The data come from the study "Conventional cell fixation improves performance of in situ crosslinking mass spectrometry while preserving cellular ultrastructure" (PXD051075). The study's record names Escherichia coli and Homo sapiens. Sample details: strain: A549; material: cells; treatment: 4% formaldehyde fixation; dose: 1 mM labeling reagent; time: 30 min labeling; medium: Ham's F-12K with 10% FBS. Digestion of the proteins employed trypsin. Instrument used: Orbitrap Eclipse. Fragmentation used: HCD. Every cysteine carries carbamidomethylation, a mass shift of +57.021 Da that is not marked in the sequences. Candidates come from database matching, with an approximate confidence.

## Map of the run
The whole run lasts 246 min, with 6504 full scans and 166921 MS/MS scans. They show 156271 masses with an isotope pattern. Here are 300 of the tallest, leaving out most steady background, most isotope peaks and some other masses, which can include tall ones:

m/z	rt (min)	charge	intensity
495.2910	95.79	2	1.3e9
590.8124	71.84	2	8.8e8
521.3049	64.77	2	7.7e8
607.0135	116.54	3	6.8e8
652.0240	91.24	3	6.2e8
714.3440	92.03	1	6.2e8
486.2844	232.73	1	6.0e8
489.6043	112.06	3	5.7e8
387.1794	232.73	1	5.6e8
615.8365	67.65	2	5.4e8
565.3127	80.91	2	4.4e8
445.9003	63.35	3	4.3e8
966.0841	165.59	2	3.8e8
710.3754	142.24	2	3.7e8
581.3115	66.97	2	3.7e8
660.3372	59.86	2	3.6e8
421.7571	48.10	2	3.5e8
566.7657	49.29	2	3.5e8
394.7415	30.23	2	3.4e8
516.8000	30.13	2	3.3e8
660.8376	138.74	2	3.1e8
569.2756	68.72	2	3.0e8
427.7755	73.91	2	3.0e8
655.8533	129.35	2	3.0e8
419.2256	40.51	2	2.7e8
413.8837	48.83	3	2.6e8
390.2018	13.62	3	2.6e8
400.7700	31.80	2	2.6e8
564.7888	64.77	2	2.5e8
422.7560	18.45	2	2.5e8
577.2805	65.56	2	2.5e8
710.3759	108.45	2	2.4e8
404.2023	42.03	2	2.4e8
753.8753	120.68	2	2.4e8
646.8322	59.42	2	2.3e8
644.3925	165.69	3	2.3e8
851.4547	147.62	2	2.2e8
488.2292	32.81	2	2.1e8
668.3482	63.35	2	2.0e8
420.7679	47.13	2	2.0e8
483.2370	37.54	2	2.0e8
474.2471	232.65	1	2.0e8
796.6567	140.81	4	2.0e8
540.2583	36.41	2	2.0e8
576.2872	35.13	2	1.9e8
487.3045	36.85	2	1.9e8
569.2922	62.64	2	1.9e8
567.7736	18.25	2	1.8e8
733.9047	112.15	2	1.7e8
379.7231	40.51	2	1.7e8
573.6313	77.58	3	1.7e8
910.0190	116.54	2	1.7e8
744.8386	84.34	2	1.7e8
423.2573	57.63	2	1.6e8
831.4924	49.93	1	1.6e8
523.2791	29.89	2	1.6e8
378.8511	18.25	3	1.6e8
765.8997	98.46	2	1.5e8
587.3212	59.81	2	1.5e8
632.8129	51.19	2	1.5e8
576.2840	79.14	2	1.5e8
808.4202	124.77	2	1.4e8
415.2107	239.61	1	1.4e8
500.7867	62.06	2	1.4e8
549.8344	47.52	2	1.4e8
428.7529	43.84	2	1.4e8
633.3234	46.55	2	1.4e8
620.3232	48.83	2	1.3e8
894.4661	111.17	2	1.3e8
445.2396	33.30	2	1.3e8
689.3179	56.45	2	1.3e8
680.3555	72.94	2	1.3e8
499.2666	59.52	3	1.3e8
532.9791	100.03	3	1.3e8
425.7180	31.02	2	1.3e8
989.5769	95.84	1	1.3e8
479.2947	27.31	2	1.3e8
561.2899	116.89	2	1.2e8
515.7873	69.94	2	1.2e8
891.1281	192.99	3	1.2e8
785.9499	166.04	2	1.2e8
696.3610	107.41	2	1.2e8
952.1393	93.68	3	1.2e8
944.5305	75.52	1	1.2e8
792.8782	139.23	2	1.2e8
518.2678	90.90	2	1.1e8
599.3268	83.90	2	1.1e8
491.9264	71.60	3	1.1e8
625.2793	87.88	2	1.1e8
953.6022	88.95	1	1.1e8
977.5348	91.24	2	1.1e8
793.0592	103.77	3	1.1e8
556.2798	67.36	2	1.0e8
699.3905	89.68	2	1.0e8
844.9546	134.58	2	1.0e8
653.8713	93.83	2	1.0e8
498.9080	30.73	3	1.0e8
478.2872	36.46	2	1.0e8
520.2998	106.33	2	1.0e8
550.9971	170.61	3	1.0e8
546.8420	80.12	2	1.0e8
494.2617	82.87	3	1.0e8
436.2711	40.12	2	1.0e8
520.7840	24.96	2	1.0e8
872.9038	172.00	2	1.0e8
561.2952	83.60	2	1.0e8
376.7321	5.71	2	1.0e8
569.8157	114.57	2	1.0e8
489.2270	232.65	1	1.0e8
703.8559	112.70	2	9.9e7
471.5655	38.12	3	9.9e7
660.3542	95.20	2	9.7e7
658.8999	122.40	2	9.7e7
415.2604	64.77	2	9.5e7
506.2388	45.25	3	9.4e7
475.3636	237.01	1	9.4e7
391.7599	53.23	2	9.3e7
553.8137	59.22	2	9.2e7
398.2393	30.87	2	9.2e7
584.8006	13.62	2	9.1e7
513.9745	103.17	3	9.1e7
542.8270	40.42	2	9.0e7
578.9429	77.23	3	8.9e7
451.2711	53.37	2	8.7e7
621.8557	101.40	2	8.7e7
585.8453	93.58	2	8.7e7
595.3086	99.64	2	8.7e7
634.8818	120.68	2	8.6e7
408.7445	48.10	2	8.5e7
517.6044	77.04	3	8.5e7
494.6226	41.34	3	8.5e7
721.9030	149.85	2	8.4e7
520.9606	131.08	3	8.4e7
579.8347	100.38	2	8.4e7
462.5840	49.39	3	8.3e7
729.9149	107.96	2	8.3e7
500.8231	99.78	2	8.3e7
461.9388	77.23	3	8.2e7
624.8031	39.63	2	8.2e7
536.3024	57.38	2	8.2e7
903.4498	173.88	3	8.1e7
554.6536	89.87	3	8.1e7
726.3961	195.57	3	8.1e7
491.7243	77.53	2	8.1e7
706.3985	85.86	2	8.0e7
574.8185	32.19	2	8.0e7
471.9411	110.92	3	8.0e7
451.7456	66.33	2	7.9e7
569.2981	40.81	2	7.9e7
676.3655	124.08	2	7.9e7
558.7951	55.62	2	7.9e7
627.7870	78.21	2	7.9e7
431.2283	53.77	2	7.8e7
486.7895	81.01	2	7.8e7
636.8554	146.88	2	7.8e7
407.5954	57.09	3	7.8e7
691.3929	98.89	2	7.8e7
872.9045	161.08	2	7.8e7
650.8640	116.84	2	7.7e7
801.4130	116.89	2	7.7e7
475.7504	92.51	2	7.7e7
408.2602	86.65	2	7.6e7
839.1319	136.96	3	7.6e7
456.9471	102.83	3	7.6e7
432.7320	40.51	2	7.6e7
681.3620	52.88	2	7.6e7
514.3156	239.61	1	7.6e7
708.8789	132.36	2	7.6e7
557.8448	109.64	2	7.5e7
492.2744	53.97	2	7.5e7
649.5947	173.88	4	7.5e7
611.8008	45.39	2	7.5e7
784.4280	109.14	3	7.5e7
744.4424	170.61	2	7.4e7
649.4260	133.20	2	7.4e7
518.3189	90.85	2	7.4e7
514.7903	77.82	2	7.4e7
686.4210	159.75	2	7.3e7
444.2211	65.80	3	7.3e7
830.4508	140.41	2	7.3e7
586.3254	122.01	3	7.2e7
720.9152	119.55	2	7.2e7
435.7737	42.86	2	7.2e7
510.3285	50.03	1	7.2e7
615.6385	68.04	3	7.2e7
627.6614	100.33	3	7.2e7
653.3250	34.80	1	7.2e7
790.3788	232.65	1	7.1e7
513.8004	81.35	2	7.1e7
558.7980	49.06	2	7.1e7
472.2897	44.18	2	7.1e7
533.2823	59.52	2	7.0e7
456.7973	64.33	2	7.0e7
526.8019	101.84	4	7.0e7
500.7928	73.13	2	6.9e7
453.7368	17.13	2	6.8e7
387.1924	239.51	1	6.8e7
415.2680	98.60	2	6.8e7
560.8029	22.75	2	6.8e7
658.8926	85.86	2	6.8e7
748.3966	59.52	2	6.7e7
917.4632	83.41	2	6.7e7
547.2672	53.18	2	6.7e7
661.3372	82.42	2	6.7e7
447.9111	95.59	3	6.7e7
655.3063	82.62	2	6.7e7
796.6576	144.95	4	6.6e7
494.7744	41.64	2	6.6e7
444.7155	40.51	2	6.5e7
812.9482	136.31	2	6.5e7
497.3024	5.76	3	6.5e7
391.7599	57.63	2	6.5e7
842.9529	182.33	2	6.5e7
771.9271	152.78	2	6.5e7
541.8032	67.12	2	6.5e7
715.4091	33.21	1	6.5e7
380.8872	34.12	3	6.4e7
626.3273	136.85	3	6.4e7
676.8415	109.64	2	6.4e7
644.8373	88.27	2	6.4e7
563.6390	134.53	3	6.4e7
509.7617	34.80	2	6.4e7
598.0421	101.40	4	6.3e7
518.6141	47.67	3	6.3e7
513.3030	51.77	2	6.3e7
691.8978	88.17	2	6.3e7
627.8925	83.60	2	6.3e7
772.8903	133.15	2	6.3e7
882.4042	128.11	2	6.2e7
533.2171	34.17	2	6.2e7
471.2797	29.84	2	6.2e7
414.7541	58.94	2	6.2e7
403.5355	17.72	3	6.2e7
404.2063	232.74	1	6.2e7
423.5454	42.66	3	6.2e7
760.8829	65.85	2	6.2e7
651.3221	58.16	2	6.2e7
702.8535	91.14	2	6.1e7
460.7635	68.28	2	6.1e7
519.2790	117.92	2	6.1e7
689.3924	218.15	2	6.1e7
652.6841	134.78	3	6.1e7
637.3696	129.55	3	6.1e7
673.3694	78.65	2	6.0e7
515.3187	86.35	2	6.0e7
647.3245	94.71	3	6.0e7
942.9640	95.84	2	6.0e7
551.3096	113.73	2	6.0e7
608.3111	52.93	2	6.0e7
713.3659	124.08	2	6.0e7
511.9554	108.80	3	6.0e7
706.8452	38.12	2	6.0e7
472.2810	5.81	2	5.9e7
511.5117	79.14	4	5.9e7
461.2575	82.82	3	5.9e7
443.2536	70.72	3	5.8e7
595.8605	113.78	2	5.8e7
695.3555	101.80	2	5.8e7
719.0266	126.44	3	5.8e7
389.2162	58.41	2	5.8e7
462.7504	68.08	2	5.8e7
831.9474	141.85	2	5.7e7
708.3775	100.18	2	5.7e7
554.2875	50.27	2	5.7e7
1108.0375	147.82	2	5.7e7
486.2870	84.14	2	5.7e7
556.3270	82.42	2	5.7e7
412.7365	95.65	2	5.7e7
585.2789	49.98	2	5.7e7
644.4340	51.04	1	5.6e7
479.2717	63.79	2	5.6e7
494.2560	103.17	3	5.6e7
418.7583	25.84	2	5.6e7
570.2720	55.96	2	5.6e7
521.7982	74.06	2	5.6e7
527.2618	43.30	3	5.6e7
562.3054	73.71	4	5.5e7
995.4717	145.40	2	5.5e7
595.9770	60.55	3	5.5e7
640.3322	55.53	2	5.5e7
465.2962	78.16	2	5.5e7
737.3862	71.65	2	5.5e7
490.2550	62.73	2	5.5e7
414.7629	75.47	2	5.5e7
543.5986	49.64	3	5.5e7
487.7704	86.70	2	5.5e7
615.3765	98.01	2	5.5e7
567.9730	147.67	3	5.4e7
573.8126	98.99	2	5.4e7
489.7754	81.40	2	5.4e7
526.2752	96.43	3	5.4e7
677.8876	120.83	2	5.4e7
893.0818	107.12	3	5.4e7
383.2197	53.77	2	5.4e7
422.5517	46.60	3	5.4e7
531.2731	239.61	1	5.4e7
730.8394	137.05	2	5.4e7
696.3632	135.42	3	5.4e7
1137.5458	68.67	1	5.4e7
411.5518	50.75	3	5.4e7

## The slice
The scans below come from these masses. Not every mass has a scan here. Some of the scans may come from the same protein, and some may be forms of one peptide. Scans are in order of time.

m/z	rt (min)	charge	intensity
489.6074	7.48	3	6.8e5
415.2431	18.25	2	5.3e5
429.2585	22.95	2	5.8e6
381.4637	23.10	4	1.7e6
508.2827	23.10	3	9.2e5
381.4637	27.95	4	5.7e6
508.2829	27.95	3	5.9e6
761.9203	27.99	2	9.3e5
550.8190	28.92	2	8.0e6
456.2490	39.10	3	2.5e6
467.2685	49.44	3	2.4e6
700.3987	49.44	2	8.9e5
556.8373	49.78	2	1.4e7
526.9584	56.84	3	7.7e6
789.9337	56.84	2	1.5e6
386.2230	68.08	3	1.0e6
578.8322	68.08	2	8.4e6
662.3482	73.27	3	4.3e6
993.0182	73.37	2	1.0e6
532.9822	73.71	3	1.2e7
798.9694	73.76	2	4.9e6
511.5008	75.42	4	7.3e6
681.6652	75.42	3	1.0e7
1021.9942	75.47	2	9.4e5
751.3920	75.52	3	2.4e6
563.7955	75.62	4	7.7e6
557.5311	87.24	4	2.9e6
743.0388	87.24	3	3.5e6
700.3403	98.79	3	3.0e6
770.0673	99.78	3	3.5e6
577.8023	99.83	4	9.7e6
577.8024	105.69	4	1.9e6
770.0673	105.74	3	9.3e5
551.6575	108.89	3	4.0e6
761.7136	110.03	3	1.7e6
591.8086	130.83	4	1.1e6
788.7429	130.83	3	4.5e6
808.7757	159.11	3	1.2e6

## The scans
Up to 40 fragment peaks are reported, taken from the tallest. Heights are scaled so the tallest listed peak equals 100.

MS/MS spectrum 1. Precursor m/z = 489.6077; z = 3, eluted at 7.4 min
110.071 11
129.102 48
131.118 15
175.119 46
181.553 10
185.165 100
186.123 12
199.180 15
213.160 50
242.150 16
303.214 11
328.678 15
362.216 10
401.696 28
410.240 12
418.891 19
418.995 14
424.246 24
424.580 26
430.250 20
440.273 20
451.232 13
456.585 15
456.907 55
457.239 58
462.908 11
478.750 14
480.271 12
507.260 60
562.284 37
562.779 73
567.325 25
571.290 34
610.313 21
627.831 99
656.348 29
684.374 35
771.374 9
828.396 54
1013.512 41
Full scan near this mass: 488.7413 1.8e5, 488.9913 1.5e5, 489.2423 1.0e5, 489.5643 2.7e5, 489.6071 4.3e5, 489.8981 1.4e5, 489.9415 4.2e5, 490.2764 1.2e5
What it could be:
1) VLLQGKGDSEHKR (prob. 99%)
Fragment annotation: {"immonium H": 110.071, "y1": 175.119, "a2": 185.165, "int GK": 186.123, "b2": 213.160, "int LQ": 242.150, "y2": 303.214, "y5++": 328.678, "y11+++": 418.891, "y3": 440.273, "y12+++": 456.585, "y8++": 478.750, "y9++": 507.260, "y10-H2O++": 562.284, "y10-NH3++": 562.779, "y10++": 571.290, "y11++": 627.831, "y5": 656.348, "y12++": 684.374, "y6": 771.374, "y7": 828.396, "y9": 1013.512}

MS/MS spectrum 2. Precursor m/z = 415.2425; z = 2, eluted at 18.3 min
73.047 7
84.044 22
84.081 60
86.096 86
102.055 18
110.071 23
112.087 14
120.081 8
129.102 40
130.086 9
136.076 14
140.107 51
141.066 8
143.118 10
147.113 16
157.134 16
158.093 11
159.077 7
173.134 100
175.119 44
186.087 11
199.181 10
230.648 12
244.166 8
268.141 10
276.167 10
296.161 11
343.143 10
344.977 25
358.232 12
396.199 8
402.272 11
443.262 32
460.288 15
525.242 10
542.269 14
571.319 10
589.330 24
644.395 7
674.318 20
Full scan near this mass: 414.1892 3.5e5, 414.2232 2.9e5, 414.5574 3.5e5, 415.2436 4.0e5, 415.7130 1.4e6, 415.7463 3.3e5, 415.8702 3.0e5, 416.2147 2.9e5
What it could be: unknown

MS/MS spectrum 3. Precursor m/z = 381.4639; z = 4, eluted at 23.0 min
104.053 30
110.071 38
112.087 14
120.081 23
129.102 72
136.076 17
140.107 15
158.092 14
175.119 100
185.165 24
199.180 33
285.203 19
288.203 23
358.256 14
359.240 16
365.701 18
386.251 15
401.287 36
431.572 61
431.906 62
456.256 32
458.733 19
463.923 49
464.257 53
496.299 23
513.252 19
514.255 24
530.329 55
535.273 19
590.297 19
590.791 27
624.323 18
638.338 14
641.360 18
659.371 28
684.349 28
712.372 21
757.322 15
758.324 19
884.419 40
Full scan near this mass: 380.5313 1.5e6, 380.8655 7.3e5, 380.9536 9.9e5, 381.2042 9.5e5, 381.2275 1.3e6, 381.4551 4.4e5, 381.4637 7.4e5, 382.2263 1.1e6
Compared with scan 1, this peptide measures about 56.03 Da heavier. Shared peaks include scan 1's y1. Moved by the same mass, divided by the ion's charge: scan 1's y2 to 359.240, y3 to 496.299, y5 to 712.372, y7 to 884.419, y9++ to 535.273.
What it could be:
1) VLLQGKGDSEHK[Propionyl]R (prob. 90%)
Fragment annotation: {"immonium H": 110.071, "immonium R-NH3": 112.087, "y1-NH3": 158.092, "y1": 175.119, "a2": 185.165, "y2": 359.240, "y3": 496.299, "y9++": 535.273, "y10-H2O++": 590.297, "y10-NH3++": 590.791, "y5": 712.372, "y7": 884.419}

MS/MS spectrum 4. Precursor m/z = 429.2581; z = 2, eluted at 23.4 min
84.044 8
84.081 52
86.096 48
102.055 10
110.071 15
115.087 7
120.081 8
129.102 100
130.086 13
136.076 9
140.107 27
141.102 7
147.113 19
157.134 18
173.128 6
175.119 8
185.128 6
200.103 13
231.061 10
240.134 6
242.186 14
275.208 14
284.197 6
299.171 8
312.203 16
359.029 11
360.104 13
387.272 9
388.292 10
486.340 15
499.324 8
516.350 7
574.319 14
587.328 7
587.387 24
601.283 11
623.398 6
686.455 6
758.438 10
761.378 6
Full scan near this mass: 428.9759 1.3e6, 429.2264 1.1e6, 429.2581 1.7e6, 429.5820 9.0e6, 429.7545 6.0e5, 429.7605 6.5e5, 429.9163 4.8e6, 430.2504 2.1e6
What it could be:
1) VK[Propionyl]ANLEK (prob. 60%)
Fragment annotation: {"immonium E-H2O": 84.044, "immonium K-NH3": 84.081, "immonium L/I": 86.096, "immonium E": 102.055, "y1-H2O": 129.102, "y1-NH3": 130.086, "y1": 147.113, "b2": 284.197, "y5": 574.319, "y6": 758.438}

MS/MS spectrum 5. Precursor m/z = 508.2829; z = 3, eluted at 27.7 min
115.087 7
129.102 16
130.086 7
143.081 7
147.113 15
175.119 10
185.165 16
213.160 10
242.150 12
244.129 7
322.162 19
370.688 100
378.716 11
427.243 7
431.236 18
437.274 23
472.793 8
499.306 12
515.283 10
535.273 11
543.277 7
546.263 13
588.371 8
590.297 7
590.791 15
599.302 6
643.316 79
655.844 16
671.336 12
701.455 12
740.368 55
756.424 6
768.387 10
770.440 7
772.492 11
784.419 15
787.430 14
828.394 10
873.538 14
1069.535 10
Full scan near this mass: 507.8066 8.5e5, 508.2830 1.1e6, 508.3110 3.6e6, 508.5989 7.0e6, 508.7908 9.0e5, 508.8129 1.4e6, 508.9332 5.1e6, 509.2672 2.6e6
What it could be:
1) VLLQGK[Propionyl]GDSEHKR (prob. 35%)
Fragment annotation: {"y1": 175.119, "a2": 185.165, "b2": 213.160, "b4-NH3": 437.274, "y9++": 535.273, "y10-H2O++": 590.297, "y10-NH3++": 590.791, "y10++": 599.302, "y11++": 655.844, "y7": 828.394, "y9": 1069.535}

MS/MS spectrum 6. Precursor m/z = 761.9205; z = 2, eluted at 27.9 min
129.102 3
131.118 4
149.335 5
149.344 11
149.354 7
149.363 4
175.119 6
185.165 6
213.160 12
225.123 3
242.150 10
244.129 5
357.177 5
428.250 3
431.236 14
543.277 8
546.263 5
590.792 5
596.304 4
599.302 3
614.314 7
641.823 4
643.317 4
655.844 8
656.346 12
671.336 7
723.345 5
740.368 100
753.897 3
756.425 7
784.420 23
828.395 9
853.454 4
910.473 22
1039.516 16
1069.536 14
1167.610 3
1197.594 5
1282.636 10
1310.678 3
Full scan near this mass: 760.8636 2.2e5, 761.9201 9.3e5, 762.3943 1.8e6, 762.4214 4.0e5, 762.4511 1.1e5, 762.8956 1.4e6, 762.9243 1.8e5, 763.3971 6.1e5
Against scan 1, the neutral mass is about 56.03 Da heavier. Shared peaks include scan 1's b2, y1, y5 and y7. Moved by the same mass, divided by the ion's charge: that scan's y9 to 1069.536, y10++ to 599.302, y11++ to 655.844.
What it could be:
1) VLLQGK[Propionyl]GDSEHKR (prob. 85%)
Fragment annotation: {"y1": 175.119, "a2": 185.165, "b2": 213.160, "int K[Propionyl]GD": 357.177, "y10-NH3++": 590.792, "y10++": 599.302, "y11++": 655.844, "y5": 656.346, "y7": 828.395, "y9": 1069.536, "y10": 1197.594, "y11": 1310.678}

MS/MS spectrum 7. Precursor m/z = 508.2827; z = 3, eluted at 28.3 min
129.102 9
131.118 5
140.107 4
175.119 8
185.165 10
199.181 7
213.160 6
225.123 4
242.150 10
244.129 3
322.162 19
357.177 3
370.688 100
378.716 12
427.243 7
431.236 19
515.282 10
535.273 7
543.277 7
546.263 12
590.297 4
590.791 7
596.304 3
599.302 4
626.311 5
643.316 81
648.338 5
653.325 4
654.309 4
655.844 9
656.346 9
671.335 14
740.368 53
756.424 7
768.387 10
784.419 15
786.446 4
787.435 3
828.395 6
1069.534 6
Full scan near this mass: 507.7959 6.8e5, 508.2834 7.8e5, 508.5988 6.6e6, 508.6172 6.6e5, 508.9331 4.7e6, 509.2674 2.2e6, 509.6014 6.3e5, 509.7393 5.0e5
What it could be:
1) VLLQGK[Propionyl]GDSEHKR (prob. 35%)
Fragment annotation: {"y1": 175.119, "a2": 185.165, "b2": 213.160, "y9++": 535.273, "y10-H2O++": 590.297, "y10-NH3++": 590.791, "y10++": 599.302, "y11++": 655.844, "y5": 656.346, "y7": 828.395, "y9": 1069.534}

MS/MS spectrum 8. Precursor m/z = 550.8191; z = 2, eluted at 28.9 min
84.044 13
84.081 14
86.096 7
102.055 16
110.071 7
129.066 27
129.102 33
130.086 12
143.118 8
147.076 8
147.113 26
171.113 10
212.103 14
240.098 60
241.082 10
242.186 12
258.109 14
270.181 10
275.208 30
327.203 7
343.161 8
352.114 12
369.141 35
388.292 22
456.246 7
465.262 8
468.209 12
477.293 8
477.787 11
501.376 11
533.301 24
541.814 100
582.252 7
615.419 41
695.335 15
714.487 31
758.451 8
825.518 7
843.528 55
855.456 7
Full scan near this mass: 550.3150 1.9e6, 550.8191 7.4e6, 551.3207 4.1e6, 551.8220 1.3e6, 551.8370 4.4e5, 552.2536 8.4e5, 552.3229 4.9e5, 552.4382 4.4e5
What it could be:
1) EQEVNILKK (prob. 99%)
Fragment annotation: {"immonium E-H2O": 84.044, "immonium K-NH3": 84.081, "immonium L/I": 86.096, "a1": 102.055, "y1-H2O": 129.102, "y1-NH3": 130.086, "y1": 147.113, "b2-H2O": 240.098, "b2-NH3": 241.082, "int LK": 242.186, "b2": 258.109, "y2": 275.208, "int VNI": 327.203, "int EVN": 343.161, "b3-H2O": 369.141, "y3": 388.292, "int EVNI": 456.246, "b4-H2O": 468.209, "y8-H2O++": 477.293, "y8-NH3++": 477.787, "y4": 501.376, "p-H2O++": 541.814, "b5-H2O": 582.252, "y5": 615.419, "b6-H2O": 695.335, "y6": 714.487, "y7-H2O": 825.518, "y7": 843.528}

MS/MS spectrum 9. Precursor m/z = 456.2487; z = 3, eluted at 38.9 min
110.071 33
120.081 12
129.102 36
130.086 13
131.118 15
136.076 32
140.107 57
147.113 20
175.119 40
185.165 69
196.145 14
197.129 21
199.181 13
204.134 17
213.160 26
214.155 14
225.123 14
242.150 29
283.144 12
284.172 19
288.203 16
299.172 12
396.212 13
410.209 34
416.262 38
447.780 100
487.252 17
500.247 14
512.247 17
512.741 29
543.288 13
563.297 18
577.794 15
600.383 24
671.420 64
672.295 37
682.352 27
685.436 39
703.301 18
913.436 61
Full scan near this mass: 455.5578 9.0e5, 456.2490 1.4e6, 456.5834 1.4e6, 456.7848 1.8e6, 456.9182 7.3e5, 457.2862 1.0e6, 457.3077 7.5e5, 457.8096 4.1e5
Relative to scan 6, the neutral mass is about 156.10 Da lighter. Recurring here: scan 6's b2. Moved by the same mass, divided by the ion's charge: scan 6's y5 to 500.247 (y4 here), y7 to 672.295 (y6 here), y9 to 913.436 (y8 here), y11++ to 577.794 (y10++ here).
What it could be:
1) VLLQGK[Propionyl]GDSEHK (prob. 90%)
Fragment annotation: {"immonium H": 110.071, "y1-H2O": 129.102, "y1-NH3": 130.086, "y1": 147.113, "a2": 185.165, "b2": 213.160, "y2": 284.172, "int LQG": 299.172, "y4": 500.247, "y9-H2O++": 512.247, "y9-NH3++": 512.741, "y10++": 577.794, "y6": 672.295, "y8": 913.436}

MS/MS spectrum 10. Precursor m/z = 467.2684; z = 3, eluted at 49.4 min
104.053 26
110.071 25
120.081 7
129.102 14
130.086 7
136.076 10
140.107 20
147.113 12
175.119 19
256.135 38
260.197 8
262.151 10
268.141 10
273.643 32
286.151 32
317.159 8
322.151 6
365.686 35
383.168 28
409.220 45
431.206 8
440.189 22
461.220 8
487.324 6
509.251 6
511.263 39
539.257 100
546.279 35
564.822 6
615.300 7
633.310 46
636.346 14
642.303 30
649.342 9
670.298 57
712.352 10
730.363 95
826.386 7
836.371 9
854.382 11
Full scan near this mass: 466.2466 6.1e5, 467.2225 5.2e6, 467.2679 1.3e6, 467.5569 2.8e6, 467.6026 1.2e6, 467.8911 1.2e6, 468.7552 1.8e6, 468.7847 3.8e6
What it could be:
1) SK[Propionyl]REQEVNILK (prob. 40%)
Fragment annotation: {"y1-H2O": 129.102, "y1-NH3": 130.086, "y1": 147.113, "y2": 260.197, "y4": 487.324, "y9++": 564.822}

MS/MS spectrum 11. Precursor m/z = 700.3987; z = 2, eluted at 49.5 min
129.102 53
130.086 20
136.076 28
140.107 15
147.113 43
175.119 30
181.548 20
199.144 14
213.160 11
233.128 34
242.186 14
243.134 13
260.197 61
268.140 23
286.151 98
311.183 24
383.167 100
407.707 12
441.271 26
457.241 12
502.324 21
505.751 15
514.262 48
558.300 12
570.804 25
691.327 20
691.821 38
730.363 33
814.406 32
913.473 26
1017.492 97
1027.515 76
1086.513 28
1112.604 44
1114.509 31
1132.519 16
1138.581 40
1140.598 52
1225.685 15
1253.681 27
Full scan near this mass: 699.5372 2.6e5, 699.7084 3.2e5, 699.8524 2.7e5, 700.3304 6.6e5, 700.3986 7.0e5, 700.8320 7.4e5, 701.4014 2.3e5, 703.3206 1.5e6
What it could be:
1) SK[Propionyl]REQEVNILK (prob. 70%)
Fragment annotation: {"y1-H2O": 129.102, "y1-NH3": 130.086, "y1": 147.113, "y2-H2O": 242.186, "y2": 260.197, "b6++": 407.707, "b7++": 457.241, "b8-NH3++": 505.751, "b8++": 514.262, "b9++": 570.804, "b6": 814.406, "b7": 913.473, "b8": 1027.515, "a9": 1112.604, "b9": 1140.598, "a10": 1225.685, "b10": 1253.681}

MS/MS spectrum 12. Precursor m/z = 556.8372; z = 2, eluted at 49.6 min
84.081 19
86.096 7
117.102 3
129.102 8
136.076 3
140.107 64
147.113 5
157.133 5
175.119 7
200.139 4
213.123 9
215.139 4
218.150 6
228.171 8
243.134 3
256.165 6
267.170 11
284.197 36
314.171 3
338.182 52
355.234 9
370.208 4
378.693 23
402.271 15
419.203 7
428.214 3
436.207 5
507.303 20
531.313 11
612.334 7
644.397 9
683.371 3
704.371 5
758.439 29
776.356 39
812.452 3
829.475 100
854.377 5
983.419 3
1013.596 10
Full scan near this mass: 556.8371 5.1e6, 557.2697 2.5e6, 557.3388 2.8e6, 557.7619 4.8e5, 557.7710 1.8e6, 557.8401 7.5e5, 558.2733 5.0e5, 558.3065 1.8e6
What it could be:
1) VK[Propionyl]ANLEK[Propionyl]AK (prob. 90%)
Fragment annotation: {"immonium K-NH3": 84.081, "immonium L/I": 86.096, "y1-H2O": 129.102, "y1": 147.113, "y2-H2O": 200.139, "int LE-CO": 215.139, "y2": 218.150, "int K[Propionyl]A-CO": 228.171, "int LE": 243.134, "int K[Propionyl]A": 256.165, "b2-NH3": 267.170, "b2": 284.197, "int EK[Propionyl]": 314.171, "b3": 355.234, "int K[Propionyl]AN": 370.208, "y3": 402.271, "int ANLE": 428.214, "y8++": 507.303, "y4": 531.313, "y5": 644.397, "y6": 758.439, "y7-NH3": 812.452, "y7": 829.475, "y8": 1013.596}

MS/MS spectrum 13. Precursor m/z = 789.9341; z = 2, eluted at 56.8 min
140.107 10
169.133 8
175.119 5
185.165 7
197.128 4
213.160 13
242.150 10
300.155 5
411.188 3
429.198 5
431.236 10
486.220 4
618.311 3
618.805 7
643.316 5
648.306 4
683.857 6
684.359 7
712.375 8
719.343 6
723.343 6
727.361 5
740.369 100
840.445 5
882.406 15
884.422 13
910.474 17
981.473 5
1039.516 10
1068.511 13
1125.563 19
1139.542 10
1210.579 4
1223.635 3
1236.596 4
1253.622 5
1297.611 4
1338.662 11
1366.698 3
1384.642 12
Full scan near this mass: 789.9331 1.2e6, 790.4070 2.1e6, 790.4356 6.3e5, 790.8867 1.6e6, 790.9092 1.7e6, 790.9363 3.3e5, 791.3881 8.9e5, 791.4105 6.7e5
Relative to scan 3, this peptide measures about 56.03 Da heavier. Recurring here: that scan's y1, y5 and y7.
What it could be:
1) VLLQGK[Propionyl]GDSEHK[Propionyl]R (prob. 85%)
Fragment annotation: {"y1": 175.119, "a2": 185.165, "b2": 213.160, "y10-H2O++": 618.311, "y10-NH3++": 618.805, "y11++": 683.857, "y11++ isotope": 684.359, "y5": 712.375, "y7": 884.422, "y9": 1125.563, "y10-NH3": 1236.596, "y10": 1253.622, "y11": 1366.698}

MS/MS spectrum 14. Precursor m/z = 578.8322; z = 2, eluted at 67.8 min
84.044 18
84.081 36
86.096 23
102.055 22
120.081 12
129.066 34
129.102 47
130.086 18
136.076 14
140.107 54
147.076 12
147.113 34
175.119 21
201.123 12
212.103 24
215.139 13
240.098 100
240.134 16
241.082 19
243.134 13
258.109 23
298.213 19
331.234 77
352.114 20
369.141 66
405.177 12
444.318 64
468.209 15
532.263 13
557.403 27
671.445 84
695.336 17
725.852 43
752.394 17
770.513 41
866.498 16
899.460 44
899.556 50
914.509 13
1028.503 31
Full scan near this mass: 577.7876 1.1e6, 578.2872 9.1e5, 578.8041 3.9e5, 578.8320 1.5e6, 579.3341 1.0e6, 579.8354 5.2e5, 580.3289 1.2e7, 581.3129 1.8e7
Relative to scan 8, the neutral mass is about 56.03 Da heavier. Recurring here: scan 8's b2 and y1. Moved by the same mass: that scan's y2 to 331.234, y3 to 444.318, y4 to 557.403, y5 to 671.445, y6 to 770.513.
What it could be:
1) EQEVNILK[Propionyl]K (prob. 90%)
Fragment annotation: {"immonium E-H2O": 84.044, "immonium K-NH3": 84.081, "immonium L/I": 86.096, "a1": 102.055, "y1-H2O": 129.102, "y1-NH3": 130.086, "y1": 147.113, "b2-H2O": 240.098, "b2-NH3": 241.082, "b2": 258.109, "int LK[Propionyl]": 298.213, "y2": 331.234, "b3-H2O": 369.141, "y3": 444.318, "b4-H2O": 468.209, "y4": 557.403, "y5": 671.445, "b6-H2O": 695.336, "y6": 770.513, "y7": 899.556}

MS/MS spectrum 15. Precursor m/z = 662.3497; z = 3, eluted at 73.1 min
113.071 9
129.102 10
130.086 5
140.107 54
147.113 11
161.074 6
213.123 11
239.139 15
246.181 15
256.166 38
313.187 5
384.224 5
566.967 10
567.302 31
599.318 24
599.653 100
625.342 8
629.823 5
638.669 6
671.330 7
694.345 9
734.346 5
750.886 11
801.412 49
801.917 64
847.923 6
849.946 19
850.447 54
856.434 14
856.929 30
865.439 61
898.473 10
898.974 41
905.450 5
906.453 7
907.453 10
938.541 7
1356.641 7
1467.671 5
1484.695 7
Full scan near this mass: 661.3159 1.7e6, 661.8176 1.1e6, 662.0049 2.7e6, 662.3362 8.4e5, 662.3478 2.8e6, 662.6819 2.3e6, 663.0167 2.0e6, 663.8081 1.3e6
What it could be:
1) AK[Propionyl]QTLENERGELANEVK (prob. 40%)
Fragment annotation: {"y1-H2O": 129.102, "y1-NH3": 130.086, "y1": 147.113, "b2-NH3": 239.139, "y2": 246.181, "b2": 256.166, "b3": 384.224, "y11++": 629.823, "y16+++": 638.669, "y12++": 694.345, "y13++": 750.886, "y14++": 801.412, "y14++ isotope": 801.917, "y15-H2O++": 856.434, "y15-NH3++": 856.929, "y15++": 865.439}

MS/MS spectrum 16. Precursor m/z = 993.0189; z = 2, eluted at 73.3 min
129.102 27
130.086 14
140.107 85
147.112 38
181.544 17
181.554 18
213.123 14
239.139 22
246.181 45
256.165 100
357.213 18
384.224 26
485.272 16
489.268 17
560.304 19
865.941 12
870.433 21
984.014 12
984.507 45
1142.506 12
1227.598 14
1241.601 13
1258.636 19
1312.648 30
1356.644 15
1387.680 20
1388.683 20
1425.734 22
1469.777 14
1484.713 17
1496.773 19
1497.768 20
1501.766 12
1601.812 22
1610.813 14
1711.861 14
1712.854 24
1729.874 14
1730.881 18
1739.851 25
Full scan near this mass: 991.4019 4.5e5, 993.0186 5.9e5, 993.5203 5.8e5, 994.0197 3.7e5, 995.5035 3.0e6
What it could be:
1) AK[Propionyl]QTLENERGELANEVK (prob. 90%)
Fragment annotation: {"y1-H2O": 129.102, "y1-NH3": 130.086, "y1": 147.112, "b2-NH3": 239.139, "y2": 246.181, "b2": 256.165, "y3-H2O": 357.213, "b3": 384.224, "b4": 485.272, "y4": 489.268, "y5": 560.304, "b15++": 870.433, "p-H2O++": 984.014, "p-NH3++": 984.507, "y11-NH3": 1241.601, "y11": 1258.636, "b11": 1312.648, "y12": 1387.680, "y12 isotope": 1388.683, "b12": 1425.734, "b13": 1496.773, "b13 isotope": 1497.768, "y14": 1601.812, "b14": 1610.813, "y15-H2O": 1711.861, "y15-NH3": 1712.854, "y15": 1729.874, "y15 isotope": 1730.881, "b15": 1739.851}

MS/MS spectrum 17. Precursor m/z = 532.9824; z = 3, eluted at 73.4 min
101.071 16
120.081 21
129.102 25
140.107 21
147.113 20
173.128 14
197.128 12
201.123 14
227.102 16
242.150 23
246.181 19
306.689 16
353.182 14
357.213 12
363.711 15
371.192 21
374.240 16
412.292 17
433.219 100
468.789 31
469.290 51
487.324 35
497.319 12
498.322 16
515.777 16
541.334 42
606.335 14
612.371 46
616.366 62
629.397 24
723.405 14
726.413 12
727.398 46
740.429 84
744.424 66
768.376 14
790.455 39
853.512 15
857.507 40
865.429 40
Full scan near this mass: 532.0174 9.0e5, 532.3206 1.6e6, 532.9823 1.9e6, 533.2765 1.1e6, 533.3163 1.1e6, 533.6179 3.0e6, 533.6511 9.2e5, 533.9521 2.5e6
What it could be:
1) KK[Propionyl]VEAQLQELQVK (prob. 55%)
2) K[Propionyl]KVEAQLQELQVK (prob. 35%)
Too few site-determining ions to place the modification firmly.
Fragment annotation (best match): {"immonium Q": 101.071, "y1-H2O": 129.102, "y1": 147.113, "int QL": 242.150, "y2": 246.181, "b5++": 306.689, "int LQE-H2O": 353.182, "y3-NH3": 357.213, "y6-H2O++": 363.711, "int LQE": 371.192, "y3": 374.240, "b3": 412.292, "y4": 487.324, "b4": 541.334, "b5": 612.371, "y5": 616.366, "b6-NH3": 723.405, "y6-H2O": 726.413, "y6-NH3": 727.398, "b6": 740.429, "y6": 744.424, "b7": 853.512, "y7": 857.507}

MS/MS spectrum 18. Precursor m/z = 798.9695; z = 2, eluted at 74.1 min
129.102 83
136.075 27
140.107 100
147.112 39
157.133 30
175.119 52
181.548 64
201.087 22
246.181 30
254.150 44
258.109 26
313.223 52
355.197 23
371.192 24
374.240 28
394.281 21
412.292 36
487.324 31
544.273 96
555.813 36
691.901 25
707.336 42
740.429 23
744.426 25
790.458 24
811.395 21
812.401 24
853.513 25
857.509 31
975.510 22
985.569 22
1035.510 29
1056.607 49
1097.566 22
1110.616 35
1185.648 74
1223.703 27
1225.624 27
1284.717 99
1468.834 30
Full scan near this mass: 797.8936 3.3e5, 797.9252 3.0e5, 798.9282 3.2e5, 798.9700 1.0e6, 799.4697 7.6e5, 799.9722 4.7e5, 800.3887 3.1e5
What it could be:
1) KK[Propionyl]VEAQLQELQVK (prob. 70%)
2) K[Propionyl]KVEAQLQELQVK (prob. 20%)
Too few site-determining ions to place the modification firmly.
Fragment annotation (best match): {"y1-H2O": 129.102, "y1": 147.112, "int EA": 201.087, "y2": 246.181, "int QE": 258.109, "b2": 313.223, "int LQE": 371.192, "y3": 374.240, "b3-H2O": 394.281, "b3": 412.292, "y4": 487.324, "b9++": 555.813, "b6": 740.429, "y6": 744.426, "p-NH3++": 790.458, "b7": 853.513, "y7": 857.509, "y8": 985.569, "y9": 1056.607, "b9": 1110.616, "y10": 1185.648, "b10": 1223.703, "y11": 1284.717, "y12": 1468.834}

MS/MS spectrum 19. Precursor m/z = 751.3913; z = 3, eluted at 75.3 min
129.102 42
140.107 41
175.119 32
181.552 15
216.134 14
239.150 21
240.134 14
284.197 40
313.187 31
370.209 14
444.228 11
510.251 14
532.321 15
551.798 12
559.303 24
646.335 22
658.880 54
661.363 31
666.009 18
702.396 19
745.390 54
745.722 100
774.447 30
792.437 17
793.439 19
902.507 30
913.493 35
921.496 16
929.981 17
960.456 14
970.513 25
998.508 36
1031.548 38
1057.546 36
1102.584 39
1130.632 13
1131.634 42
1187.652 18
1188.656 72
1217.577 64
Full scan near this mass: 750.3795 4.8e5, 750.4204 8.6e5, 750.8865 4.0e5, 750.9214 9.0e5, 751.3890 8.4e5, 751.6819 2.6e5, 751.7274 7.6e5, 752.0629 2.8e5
What it could be:
1) QKHSQAVEELAEQLEQTKR (prob. 99%)
Fragment annotation: {"y1": 175.119, "b2-H2O": 239.150, "b2-NH3": 240.134, "b9-H2O++": 510.251, "y4": 532.321, "y9++": 551.798, "y5": 661.363, "y17+++": 666.009, "p-H2O+++": 745.390, "p-NH3+++": 745.722, "y6": 774.447, "y7": 902.507, "y16++": 929.981, "y17++": 998.508, "y8": 1031.548, "y9": 1102.584}
Likely co-fragmented peptide: PSKGPLQSVQVFGR, charge 2, m/z 750.42; its peaks: b3 313.187, b4 370.209, y7 792.437, y10 1130.632, y11 1187.652

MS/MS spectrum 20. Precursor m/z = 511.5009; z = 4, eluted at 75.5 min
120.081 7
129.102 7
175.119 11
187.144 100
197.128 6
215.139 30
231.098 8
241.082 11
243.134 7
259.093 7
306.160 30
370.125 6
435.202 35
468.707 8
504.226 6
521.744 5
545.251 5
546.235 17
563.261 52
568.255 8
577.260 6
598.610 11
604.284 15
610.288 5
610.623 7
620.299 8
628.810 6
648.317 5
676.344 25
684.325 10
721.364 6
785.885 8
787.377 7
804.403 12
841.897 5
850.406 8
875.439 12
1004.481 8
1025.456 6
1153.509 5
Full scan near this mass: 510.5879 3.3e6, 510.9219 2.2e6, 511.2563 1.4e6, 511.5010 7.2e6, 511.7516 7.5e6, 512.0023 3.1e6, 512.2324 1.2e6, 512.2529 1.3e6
What it could be:
1) TLEEEAKTHEAQIQEMR (prob. 99%)
Fragment annotation: {"y1": 175.119, "a2": 187.144, "b2-H2O": 197.128, "b2": 215.139, "int EE-CO": 231.098, "int EE-H2O": 241.082, "int LE": 243.134, "int EE": 259.093, "y2": 306.160, "y3": 435.202, "y4-H2O": 545.251, "y4-NH3": 546.235, "y4": 563.261, "y15+++": 610.288, "y15+++ isotope": 610.623, "b11++": 620.299, "y5": 676.344, "b12++": 684.325, "y12++": 721.364, "y13++": 785.885, "y6-NH3": 787.377, "y6": 804.403, "y14-NH3++": 841.897, "y14++": 850.406, "y7": 875.439, "y8": 1004.481}

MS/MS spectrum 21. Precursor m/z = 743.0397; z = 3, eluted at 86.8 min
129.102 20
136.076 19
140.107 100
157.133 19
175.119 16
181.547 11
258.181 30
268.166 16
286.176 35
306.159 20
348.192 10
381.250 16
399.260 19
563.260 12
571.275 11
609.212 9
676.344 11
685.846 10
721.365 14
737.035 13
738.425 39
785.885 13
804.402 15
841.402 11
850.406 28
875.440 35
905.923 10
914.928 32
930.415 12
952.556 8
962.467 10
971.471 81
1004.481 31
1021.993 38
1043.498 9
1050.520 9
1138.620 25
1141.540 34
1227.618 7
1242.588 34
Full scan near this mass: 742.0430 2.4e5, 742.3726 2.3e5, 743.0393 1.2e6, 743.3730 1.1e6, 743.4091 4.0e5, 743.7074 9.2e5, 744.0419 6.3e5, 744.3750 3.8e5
Against scan 20, the neutral mass is about 184.12 Da heavier. Shared peaks include scan 20's y4, y5, y6, y7, y8, y12++, y13++ and y14++. Shifted by that mass: scan 20's b2 to 399.260 (b3 here).
What it could be:
1) K[Propionyl]TLEEEAKTHEAQIQEMR (prob. 85%)
Fragment annotation: {"a1": 157.133, "y1": 175.119, "a2": 258.181, "b2-H2O": 268.166, "b2": 286.176, "y2": 306.159, "b3-H2O": 381.250, "b3": 399.260, "y4": 563.260, "y9++": 571.275, "y5": 676.344, "y11++": 685.846, "y12++": 721.365, "p-H2O+++": 737.035, "y13++": 785.885, "y6": 804.402, "y14-H2O++": 841.402, "y14++": 850.406, "y7": 875.440, "y15-H2O++": 905.923, "y15++": 914.928, "y16-H2O++": 962.467, "y16++": 971.471, "y8": 1004.481, "y17++": 1021.993, "y9": 1141.540, "y10": 1242.588}

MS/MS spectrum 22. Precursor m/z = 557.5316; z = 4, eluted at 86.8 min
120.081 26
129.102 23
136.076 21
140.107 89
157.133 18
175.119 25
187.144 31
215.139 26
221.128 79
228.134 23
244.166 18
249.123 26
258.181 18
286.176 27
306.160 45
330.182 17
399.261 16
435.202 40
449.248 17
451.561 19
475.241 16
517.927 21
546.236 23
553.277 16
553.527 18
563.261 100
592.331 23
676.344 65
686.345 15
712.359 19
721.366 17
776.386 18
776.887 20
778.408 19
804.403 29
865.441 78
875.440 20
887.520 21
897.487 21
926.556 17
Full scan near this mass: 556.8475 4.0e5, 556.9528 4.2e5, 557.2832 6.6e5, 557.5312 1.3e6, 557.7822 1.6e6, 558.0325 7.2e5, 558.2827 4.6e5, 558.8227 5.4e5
The same neutral mass as scan 21, in a different charge state and at about the same time. Shared peaks include scan 21's b3, y1, y2, y4, y5, y6, y7 and y12++.
What it could be:
1) K[Propionyl]TLEEEAKTHEAQIQEMR (prob. 70%)
2) [Propionyl]-KTLEEEAKTHEAQIQEMR (prob. 15%)
Too few site-determining ions to place the modification firmly.
Fragment annotation (best match): {"a1": 157.133, "y1": 175.119, "int TL-CO": 187.144, "int TL": 215.139, "a2": 258.181, "b2": 286.176, "y2": 306.160, "b3": 399.261, "y3": 435.202, "b11+++": 451.561, "b12+++": 475.241, "b13+++": 517.927, "y4-NH3": 546.236, "p-NH3++++": 553.277, "p-NH3++++ isotope": 553.527, "y4": 563.261, "y5": 676.344, "b12++": 712.359, "y12++": 721.366, "b13++": 776.386, "y13-H2O++": 776.887, "y6": 804.403, "y7": 875.440}

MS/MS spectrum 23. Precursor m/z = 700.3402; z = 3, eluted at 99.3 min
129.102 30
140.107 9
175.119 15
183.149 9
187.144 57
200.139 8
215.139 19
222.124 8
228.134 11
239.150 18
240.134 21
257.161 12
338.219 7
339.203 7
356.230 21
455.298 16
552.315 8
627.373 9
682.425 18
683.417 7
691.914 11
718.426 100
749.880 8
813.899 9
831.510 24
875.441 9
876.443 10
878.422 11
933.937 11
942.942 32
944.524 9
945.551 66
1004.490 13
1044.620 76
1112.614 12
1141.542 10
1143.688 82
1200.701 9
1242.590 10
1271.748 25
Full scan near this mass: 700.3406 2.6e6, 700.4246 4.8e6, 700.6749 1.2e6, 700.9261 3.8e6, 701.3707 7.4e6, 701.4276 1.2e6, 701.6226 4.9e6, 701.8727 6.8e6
Against scan 20, the neutral mass is about 56.02 Da heavier. The peaks in common include scan 20's b2, y1, y7 and y8. Moved by the same mass, divided by the ion's charge: that scan's y13++ to 813.899, y14++ to 878.422.
What it could be:
1) TLEEEAK[Propionyl]THEAQIQEMR (prob. 75%)
Fragment annotation: {"y1": 175.119, "a2": 187.144, "b2": 215.139, "y13++": 813.899, "y7": 875.441, "y14++": 878.422, "y15-H2O++": 933.937, "y15++": 942.942, "y8": 1004.490, "y9": 1141.542, "y10": 1242.590}

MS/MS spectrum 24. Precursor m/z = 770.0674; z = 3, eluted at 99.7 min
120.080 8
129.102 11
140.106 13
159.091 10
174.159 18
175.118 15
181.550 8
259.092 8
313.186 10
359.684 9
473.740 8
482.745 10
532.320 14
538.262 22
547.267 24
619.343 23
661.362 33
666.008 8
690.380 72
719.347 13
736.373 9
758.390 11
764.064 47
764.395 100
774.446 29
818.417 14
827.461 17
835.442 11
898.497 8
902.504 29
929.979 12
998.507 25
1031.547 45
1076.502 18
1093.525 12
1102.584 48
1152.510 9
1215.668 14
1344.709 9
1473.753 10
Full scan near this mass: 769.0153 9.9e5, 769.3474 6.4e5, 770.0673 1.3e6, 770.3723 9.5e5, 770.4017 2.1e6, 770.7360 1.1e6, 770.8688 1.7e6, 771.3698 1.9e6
Compared with scan 19, the neutral mass is about 56.03 Da heavier. Shared peaks include scan 19's y5, y6, y7, y8, y9, y16++, y17++ and y17+++.
What it could be:
1) QK[Propionyl]HSQAVEELAEQLEQTKR (prob. 90%)
Fragment annotation: {"y1": 175.118, "int EE": 259.092, "b2": 313.186, "b6-H2O++": 359.684, "b8-H2O++": 473.740, "b8++": 482.745, "y4": 532.320, "b9-H2O++": 538.262, "b9++": 547.267, "y5": 661.362, "y17+++": 666.008, "b6-NH3": 719.347, "b6": 736.373, "p-H2O+++": 764.064, "p-NH3+++": 764.395, "y6": 774.446, "b7-NH3": 818.417, "b7": 835.442, "y7": 902.504, "y16++": 929.979, "y17++": 998.507, "y8": 1031.547, "b9-NH3": 1076.502, "b9": 1093.525, "y9": 1102.584, "y10": 1215.668, "y11": 1344.709, "y12": 1473.753}

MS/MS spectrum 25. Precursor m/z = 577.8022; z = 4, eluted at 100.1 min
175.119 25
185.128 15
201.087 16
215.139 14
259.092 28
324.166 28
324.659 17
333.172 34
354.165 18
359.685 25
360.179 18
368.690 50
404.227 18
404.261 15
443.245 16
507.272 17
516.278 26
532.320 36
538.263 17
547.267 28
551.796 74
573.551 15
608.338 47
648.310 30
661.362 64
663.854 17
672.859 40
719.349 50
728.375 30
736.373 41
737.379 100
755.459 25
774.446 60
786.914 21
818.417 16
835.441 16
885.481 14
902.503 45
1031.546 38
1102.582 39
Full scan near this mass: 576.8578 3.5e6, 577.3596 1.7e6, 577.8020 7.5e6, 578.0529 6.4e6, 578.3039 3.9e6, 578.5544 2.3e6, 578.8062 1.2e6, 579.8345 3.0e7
Same neutral mass as scan 24, at another charge and at about the same time. Shared peaks include scan 24's b9++, y1, y4, y5, y6, y7, y8 and y9.
What it could be:
1) QK[Propionyl]HSQAVEELAEQLEQTKR (prob. 90%)
Fragment annotation: {"y1": 175.119, "int LA": 185.128, "int AE": 201.087, "int EE": 259.092, "b5-H2O++": 324.166, "b5-NH3++": 324.659, "b5++": 333.172, "b6-H2O++": 359.685, "b6-NH3++": 360.179, "b6++": 368.690, "y3": 404.261, "y7-NH3++": 443.245, "y8-H2O++": 507.272, "y8++": 516.278, "y4": 532.320, "b9-H2O++": 538.263, "b9++": 547.267, "y9++": 551.796, "p-NH3++++": 573.551, "y10++": 608.338, "b5-NH3": 648.310, "y5": 661.362, "y11-H2O++": 663.854, "y11++": 672.859, "b6-NH3": 719.349, "y12-H2O++": 728.375, "b6": 736.373, "y12++": 737.379, "y6": 774.446, "y13++": 786.914, "b7-NH3": 818.417, "b7": 835.441, "y7-NH3": 885.481, "y7": 902.503, "y8": 1031.546, "y9": 1102.582}

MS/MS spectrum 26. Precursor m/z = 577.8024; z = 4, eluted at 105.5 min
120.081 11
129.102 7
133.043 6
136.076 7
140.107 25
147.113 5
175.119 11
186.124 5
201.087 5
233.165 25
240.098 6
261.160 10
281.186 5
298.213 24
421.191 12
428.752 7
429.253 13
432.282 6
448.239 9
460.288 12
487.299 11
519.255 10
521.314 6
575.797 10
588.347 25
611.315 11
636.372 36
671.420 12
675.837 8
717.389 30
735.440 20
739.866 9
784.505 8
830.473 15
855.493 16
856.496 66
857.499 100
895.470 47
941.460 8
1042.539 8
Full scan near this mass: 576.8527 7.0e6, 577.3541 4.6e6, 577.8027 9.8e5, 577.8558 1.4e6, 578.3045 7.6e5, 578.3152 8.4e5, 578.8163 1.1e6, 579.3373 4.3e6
Relative to scan 19, this peptide measures about 56.03 Da heavier. Shared peaks include scan 19's y1. Moved by the same mass: that scan's y4 to 588.347, y5 to 717.389, y6 to 830.473.
What it could be:
1) QKHSQAVEELAEQLEQTK[Propionyl]R (prob. 90%)
Fragment annotation: {"b2-H2O++": 120.081, "y1": 175.119, "y3": 460.288, "b9++": 519.255, "b10++": 575.797, "y4": 588.347, "b11++": 611.315, "b12++": 675.837, "y5": 717.389, "b13++": 739.866, "y6": 830.473}

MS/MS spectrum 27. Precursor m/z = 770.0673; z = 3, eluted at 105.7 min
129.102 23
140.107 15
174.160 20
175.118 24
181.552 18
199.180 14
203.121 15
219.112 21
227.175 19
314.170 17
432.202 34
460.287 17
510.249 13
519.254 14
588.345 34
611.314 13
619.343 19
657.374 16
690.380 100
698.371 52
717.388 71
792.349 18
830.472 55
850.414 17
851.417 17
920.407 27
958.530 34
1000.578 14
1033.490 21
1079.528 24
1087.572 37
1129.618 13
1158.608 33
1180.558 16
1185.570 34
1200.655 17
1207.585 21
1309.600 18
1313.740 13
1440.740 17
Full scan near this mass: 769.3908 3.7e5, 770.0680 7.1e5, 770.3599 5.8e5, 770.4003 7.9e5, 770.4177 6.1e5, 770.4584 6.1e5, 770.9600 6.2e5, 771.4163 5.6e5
Same neutral mass as scan 26, in a different charge state and at about the same time. The peaks in common include scan 26's b9++, b11++, y1, y3, y4, y5 and y6.
What it could be:
1) QKHSQAVEELAEQLEQTK[Propionyl]R (prob. 90%)
Fragment annotation: {"y1": 175.118, "int ELA": 314.170, "y3": 460.287, "b9-H2O++": 510.249, "b9++": 519.254, "y4": 588.345, "b11++": 611.314, "y5": 717.388, "y6": 830.472, "y7": 958.530, "y8": 1087.572, "y9": 1158.608}

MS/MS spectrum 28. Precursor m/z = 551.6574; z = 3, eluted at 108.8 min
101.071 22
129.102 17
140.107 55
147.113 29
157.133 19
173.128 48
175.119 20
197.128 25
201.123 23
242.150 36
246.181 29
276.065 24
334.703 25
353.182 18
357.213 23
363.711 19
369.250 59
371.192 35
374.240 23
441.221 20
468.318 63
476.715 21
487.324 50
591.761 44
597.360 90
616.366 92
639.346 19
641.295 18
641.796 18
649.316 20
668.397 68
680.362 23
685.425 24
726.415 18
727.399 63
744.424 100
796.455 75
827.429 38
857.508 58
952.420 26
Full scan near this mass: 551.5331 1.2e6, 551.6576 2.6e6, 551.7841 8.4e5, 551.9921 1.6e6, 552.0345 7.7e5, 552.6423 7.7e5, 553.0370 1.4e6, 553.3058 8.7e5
What it could be:
1) [Propionyl]-KK[Propionyl]VEAQLQELQVK (prob. 50%)
2) K[Propionyl]K[Propionyl]VEAQLQELQVK (prob. 40%)
Too few site-determining ions to place the modification firmly.
Fragment annotation (best match): {"immonium Q": 101.071, "y1-H2O": 129.102, "y1": 147.113, "a1": 157.133, "int QL": 242.150, "y2": 246.181, "b5++": 334.703, "int LQE-H2O": 353.182, "y3-NH3": 357.213, "y6-H2O++": 363.711, "b2": 369.250, "int LQE": 371.192, "y3": 374.240, "b3": 468.318, "y4": 487.324, "b4": 597.360, "y5": 616.366, "b5": 668.397, "y6-H2O": 726.415, "y6-NH3": 727.399, "y6": 744.424, "b6": 796.455, "y7": 857.508}

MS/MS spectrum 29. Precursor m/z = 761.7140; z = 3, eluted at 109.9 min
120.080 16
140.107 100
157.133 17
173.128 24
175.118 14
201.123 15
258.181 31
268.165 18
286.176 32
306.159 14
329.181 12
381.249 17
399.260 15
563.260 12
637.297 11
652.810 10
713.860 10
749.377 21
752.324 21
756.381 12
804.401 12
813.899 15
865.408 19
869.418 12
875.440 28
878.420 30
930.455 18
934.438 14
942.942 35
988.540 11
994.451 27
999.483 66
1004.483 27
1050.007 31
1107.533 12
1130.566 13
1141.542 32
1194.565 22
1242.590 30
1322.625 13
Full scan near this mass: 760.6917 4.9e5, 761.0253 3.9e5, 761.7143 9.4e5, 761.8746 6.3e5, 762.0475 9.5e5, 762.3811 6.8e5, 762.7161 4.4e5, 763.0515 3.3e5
Against scan 21, this peptide measures about 56.02 Da heavier. Shared peaks include that scan's y1, y2, y4, y6, y7, y8, y9 and y10. Moved by the same mass, divided by the ion's charge: scan 21's y11++ to 713.860, y12++ to 749.377, y13++ to 813.899, y14++ to 878.420, y15++ to 942.942.
What it could be:
1) K[Propionyl]TLEEEAK[Propionyl]THEAQIQEMR (prob. 90%)
Fragment annotation: {"a1": 157.133, "y1": 175.118, "a2": 258.181, "b2-H2O": 268.165, "b2": 286.176, "y2": 306.159, "b3-H2O": 381.249, "b3": 399.260, "y4": 563.260, "y11++": 713.860, "y12++": 749.377, "y6": 804.401, "y13++": 813.899, "y14-H2O++": 869.418, "y7": 875.440, "y14++": 878.420, "y15++": 942.942, "y16++": 999.483, "y8": 1004.483, "y17++": 1050.007, "y9": 1141.542, "y10": 1242.590}

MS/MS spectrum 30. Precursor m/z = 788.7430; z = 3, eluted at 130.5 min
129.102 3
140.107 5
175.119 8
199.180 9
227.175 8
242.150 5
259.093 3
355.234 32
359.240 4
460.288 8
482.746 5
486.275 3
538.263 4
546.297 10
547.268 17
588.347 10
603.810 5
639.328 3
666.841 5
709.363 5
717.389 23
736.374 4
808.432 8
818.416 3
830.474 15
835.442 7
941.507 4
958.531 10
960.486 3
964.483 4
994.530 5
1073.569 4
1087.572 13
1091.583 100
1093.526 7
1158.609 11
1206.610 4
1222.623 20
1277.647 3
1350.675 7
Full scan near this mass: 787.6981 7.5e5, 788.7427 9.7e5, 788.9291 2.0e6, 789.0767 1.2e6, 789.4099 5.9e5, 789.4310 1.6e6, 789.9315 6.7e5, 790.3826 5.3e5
Compared with scan 26, the neutral mass is about 56.03 Da heavier. The peaks in common include that scan's y1, y3, y4, y5 and y6. Moved by the same mass, divided by the ion's charge: scan 26's b9++ to 547.268, b10++ to 603.810, b11++ to 639.328.
What it could be:
1) QK[Propionyl]HSQAVEELAEQLEQTK[Propionyl]R (prob. 90%)
Fragment annotation: {"y1": 175.119, "int QL": 242.150, "int EE": 259.093, "y2": 359.240, "y3": 460.288, "b8++": 482.746, "b9-H2O++": 538.263, "b9++": 547.268, "y4": 588.347, "b10++": 603.810, "b11++": 639.328, "y5": 717.389, "b6": 736.374, "b7-NH3": 818.416, "y6": 830.474, "b7": 835.442, "y7-NH3": 941.507, "y7": 958.531, "b8": 964.483, "y8": 1087.572, "b9": 1093.526, "y9": 1158.609, "b10": 1206.610, "b11": 1277.647}

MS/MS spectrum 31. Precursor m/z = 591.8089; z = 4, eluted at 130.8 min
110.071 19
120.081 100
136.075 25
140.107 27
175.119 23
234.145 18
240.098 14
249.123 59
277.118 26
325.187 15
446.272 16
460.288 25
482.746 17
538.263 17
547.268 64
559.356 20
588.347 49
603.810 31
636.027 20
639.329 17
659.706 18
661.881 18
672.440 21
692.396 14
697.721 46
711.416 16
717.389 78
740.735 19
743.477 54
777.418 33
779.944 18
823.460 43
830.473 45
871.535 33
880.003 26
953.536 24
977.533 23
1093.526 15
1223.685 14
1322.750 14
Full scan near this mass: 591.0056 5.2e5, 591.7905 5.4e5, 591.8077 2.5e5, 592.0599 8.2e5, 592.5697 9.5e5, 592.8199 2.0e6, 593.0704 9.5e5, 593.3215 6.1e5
The same neutral mass as scan 30, at another charge and at about the same time. Recurring here: scan 30's b9++, b10++, b11++, y1, y3, y4, y5 and y6.
What it could be:
1) QK[Propionyl]HSQAVEELAEQLEQTK[Propionyl]R (prob. 50%)
Fragment annotation: {"immonium H": 110.071, "y1": 175.119, "y3": 460.288, "b8++": 482.746, "b9-H2O++": 538.263, "b9++": 547.268, "y4": 588.347, "b10++": 603.810, "b11++": 639.329, "y5": 717.389, "y6": 830.473, "b9": 1093.526}

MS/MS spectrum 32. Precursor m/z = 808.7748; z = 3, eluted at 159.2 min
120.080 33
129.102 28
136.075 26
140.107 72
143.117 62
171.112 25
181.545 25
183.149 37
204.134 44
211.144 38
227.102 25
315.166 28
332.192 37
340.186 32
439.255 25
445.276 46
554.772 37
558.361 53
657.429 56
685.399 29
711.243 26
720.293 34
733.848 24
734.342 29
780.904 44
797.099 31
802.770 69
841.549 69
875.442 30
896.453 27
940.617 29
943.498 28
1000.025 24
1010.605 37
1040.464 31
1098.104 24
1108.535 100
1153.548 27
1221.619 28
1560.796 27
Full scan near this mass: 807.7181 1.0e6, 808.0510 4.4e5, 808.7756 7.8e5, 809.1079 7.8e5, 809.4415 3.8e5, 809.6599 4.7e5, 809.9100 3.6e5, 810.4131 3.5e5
What it could be:
1) QTLENERGELANEVK[Propionyl]VLLQGK (prob. 40%)
Fragment annotation: {"y1-H2O": 129.102, "y2": 204.134, "y3-NH3": 315.166, "y3": 332.192, "y4": 445.276, "y5": 558.361, "y6": 657.429, "b13-H2O++": 733.848, "b13-NH3++": 734.342, "p-H2O+++": 802.770, "y7": 841.549, "b15-H2O++": 875.442, "y8": 940.617, "b9-NH3": 1040.464, "y19++": 1098.104, "b10-NH3": 1153.548}

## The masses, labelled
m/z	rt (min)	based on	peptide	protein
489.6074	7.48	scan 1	VLLQGKGDSEHKR	MYH9
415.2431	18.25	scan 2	no label	-
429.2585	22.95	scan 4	VK[Propionyl]ANLEK (uncertain)	MYH9, if the peptide is right
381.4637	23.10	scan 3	VLLQGKGDSEHK[Propionyl]R	MYH9
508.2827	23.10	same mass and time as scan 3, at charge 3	VLLQGKGDSEHK[Propionyl]R	MYH9
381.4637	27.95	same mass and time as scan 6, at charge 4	VLLQGK[Propionyl]GDSEHKR	MYH9
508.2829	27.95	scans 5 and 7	VLLQGK[Propionyl]GDSEHKR (only a guess)	MYH9, if the peptide is right
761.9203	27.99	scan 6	VLLQGK[Propionyl]GDSEHKR	MYH9
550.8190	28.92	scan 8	EQEVNILKK	MYH9
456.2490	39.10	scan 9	VLLQGK[Propionyl]GDSEHK	MYH9
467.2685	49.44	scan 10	SK[Propionyl]REQEVNILK (only a guess)	MYH9, if the peptide is right
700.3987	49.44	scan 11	SK[Propionyl]REQEVNILK (uncertain)	MYH9, if the peptide is right
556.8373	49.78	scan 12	VK[Propionyl]ANLEK[Propionyl]AK	MYH9
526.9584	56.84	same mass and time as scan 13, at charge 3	VLLQGK[Propionyl]GDSEHK[Propionyl]R	MYH9
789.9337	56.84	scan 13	VLLQGK[Propionyl]GDSEHK[Propionyl]R	MYH9
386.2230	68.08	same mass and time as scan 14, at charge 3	EQEVNILK[Propionyl]K	MYH9
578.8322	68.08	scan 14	EQEVNILK[Propionyl]K	MYH9
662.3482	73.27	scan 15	AK[Propionyl]QTLENERGELANEVK (only a guess)	MYH9, if the peptide is right
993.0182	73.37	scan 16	AK[Propionyl]QTLENERGELANEVK	MYH9
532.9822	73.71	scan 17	KK[Propionyl]VEAQLQELQVK (site uncertain)	MYH9
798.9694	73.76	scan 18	KK[Propionyl]VEAQLQELQVK (site uncertain)	MYH9
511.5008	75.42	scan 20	TLEEEAKTHEAQIQEMR	MYH9
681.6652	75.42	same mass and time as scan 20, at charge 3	TLEEEAKTHEAQIQEMR	MYH9
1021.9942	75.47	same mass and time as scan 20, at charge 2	TLEEEAKTHEAQIQEMR	MYH9
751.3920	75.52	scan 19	QKHSQAVEELAEQLEQTKR	MYH9
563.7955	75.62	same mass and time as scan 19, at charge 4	QKHSQAVEELAEQLEQTKR	MYH9
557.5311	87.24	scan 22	K[Propionyl]TLEEEAKTHEAQIQEMR (site uncertain)	MYH9
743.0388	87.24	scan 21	K[Propionyl]TLEEEAKTHEAQIQEMR	MYH9
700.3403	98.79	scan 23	TLEEEAK[Propionyl]THEAQIQEMR (uncertain)	MYH9, if the peptide is right
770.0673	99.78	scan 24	QK[Propionyl]HSQAVEELAEQLEQTKR	MYH9
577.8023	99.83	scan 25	QK[Propionyl]HSQAVEELAEQLEQTKR	MYH9
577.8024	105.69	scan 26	QKHSQAVEELAEQLEQTK[Propionyl]R	MYH9
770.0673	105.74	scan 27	QKHSQAVEELAEQLEQTK[Propionyl]R	MYH9
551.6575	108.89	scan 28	[Propionyl]-KK[Propionyl]VEAQLQELQVK (site uncertain)	MYH9
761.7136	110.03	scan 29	K[Propionyl]TLEEEAK[Propionyl]THEAQIQEMR	MYH9
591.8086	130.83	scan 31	QK[Propionyl]HSQAVEELAEQLEQTK[Propionyl]R (uncertain)	MYH9, if the peptide is right
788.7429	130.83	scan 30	QK[Propionyl]HSQAVEELAEQLEQTK[Propionyl]R	MYH9
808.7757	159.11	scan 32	QTLENERGELANEVK[Propionyl]VLLQGK (only a guess)	MYH9, if the peptide is right

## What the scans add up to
- Scans 1, 3, 6, 8, 9, 12, 13, 14, 16, 17, 18, 19, 20, 21, 22, 24, 25, 26, 27, 28, 29 and 30: 9 peptides of Myosin-9 (MYH9, P35579). These scans cover residues 1166-1260 of its 1960 residues. Scans 4, 5, 7, 10, 11, 15, 23, 31 and 32 may belong here too.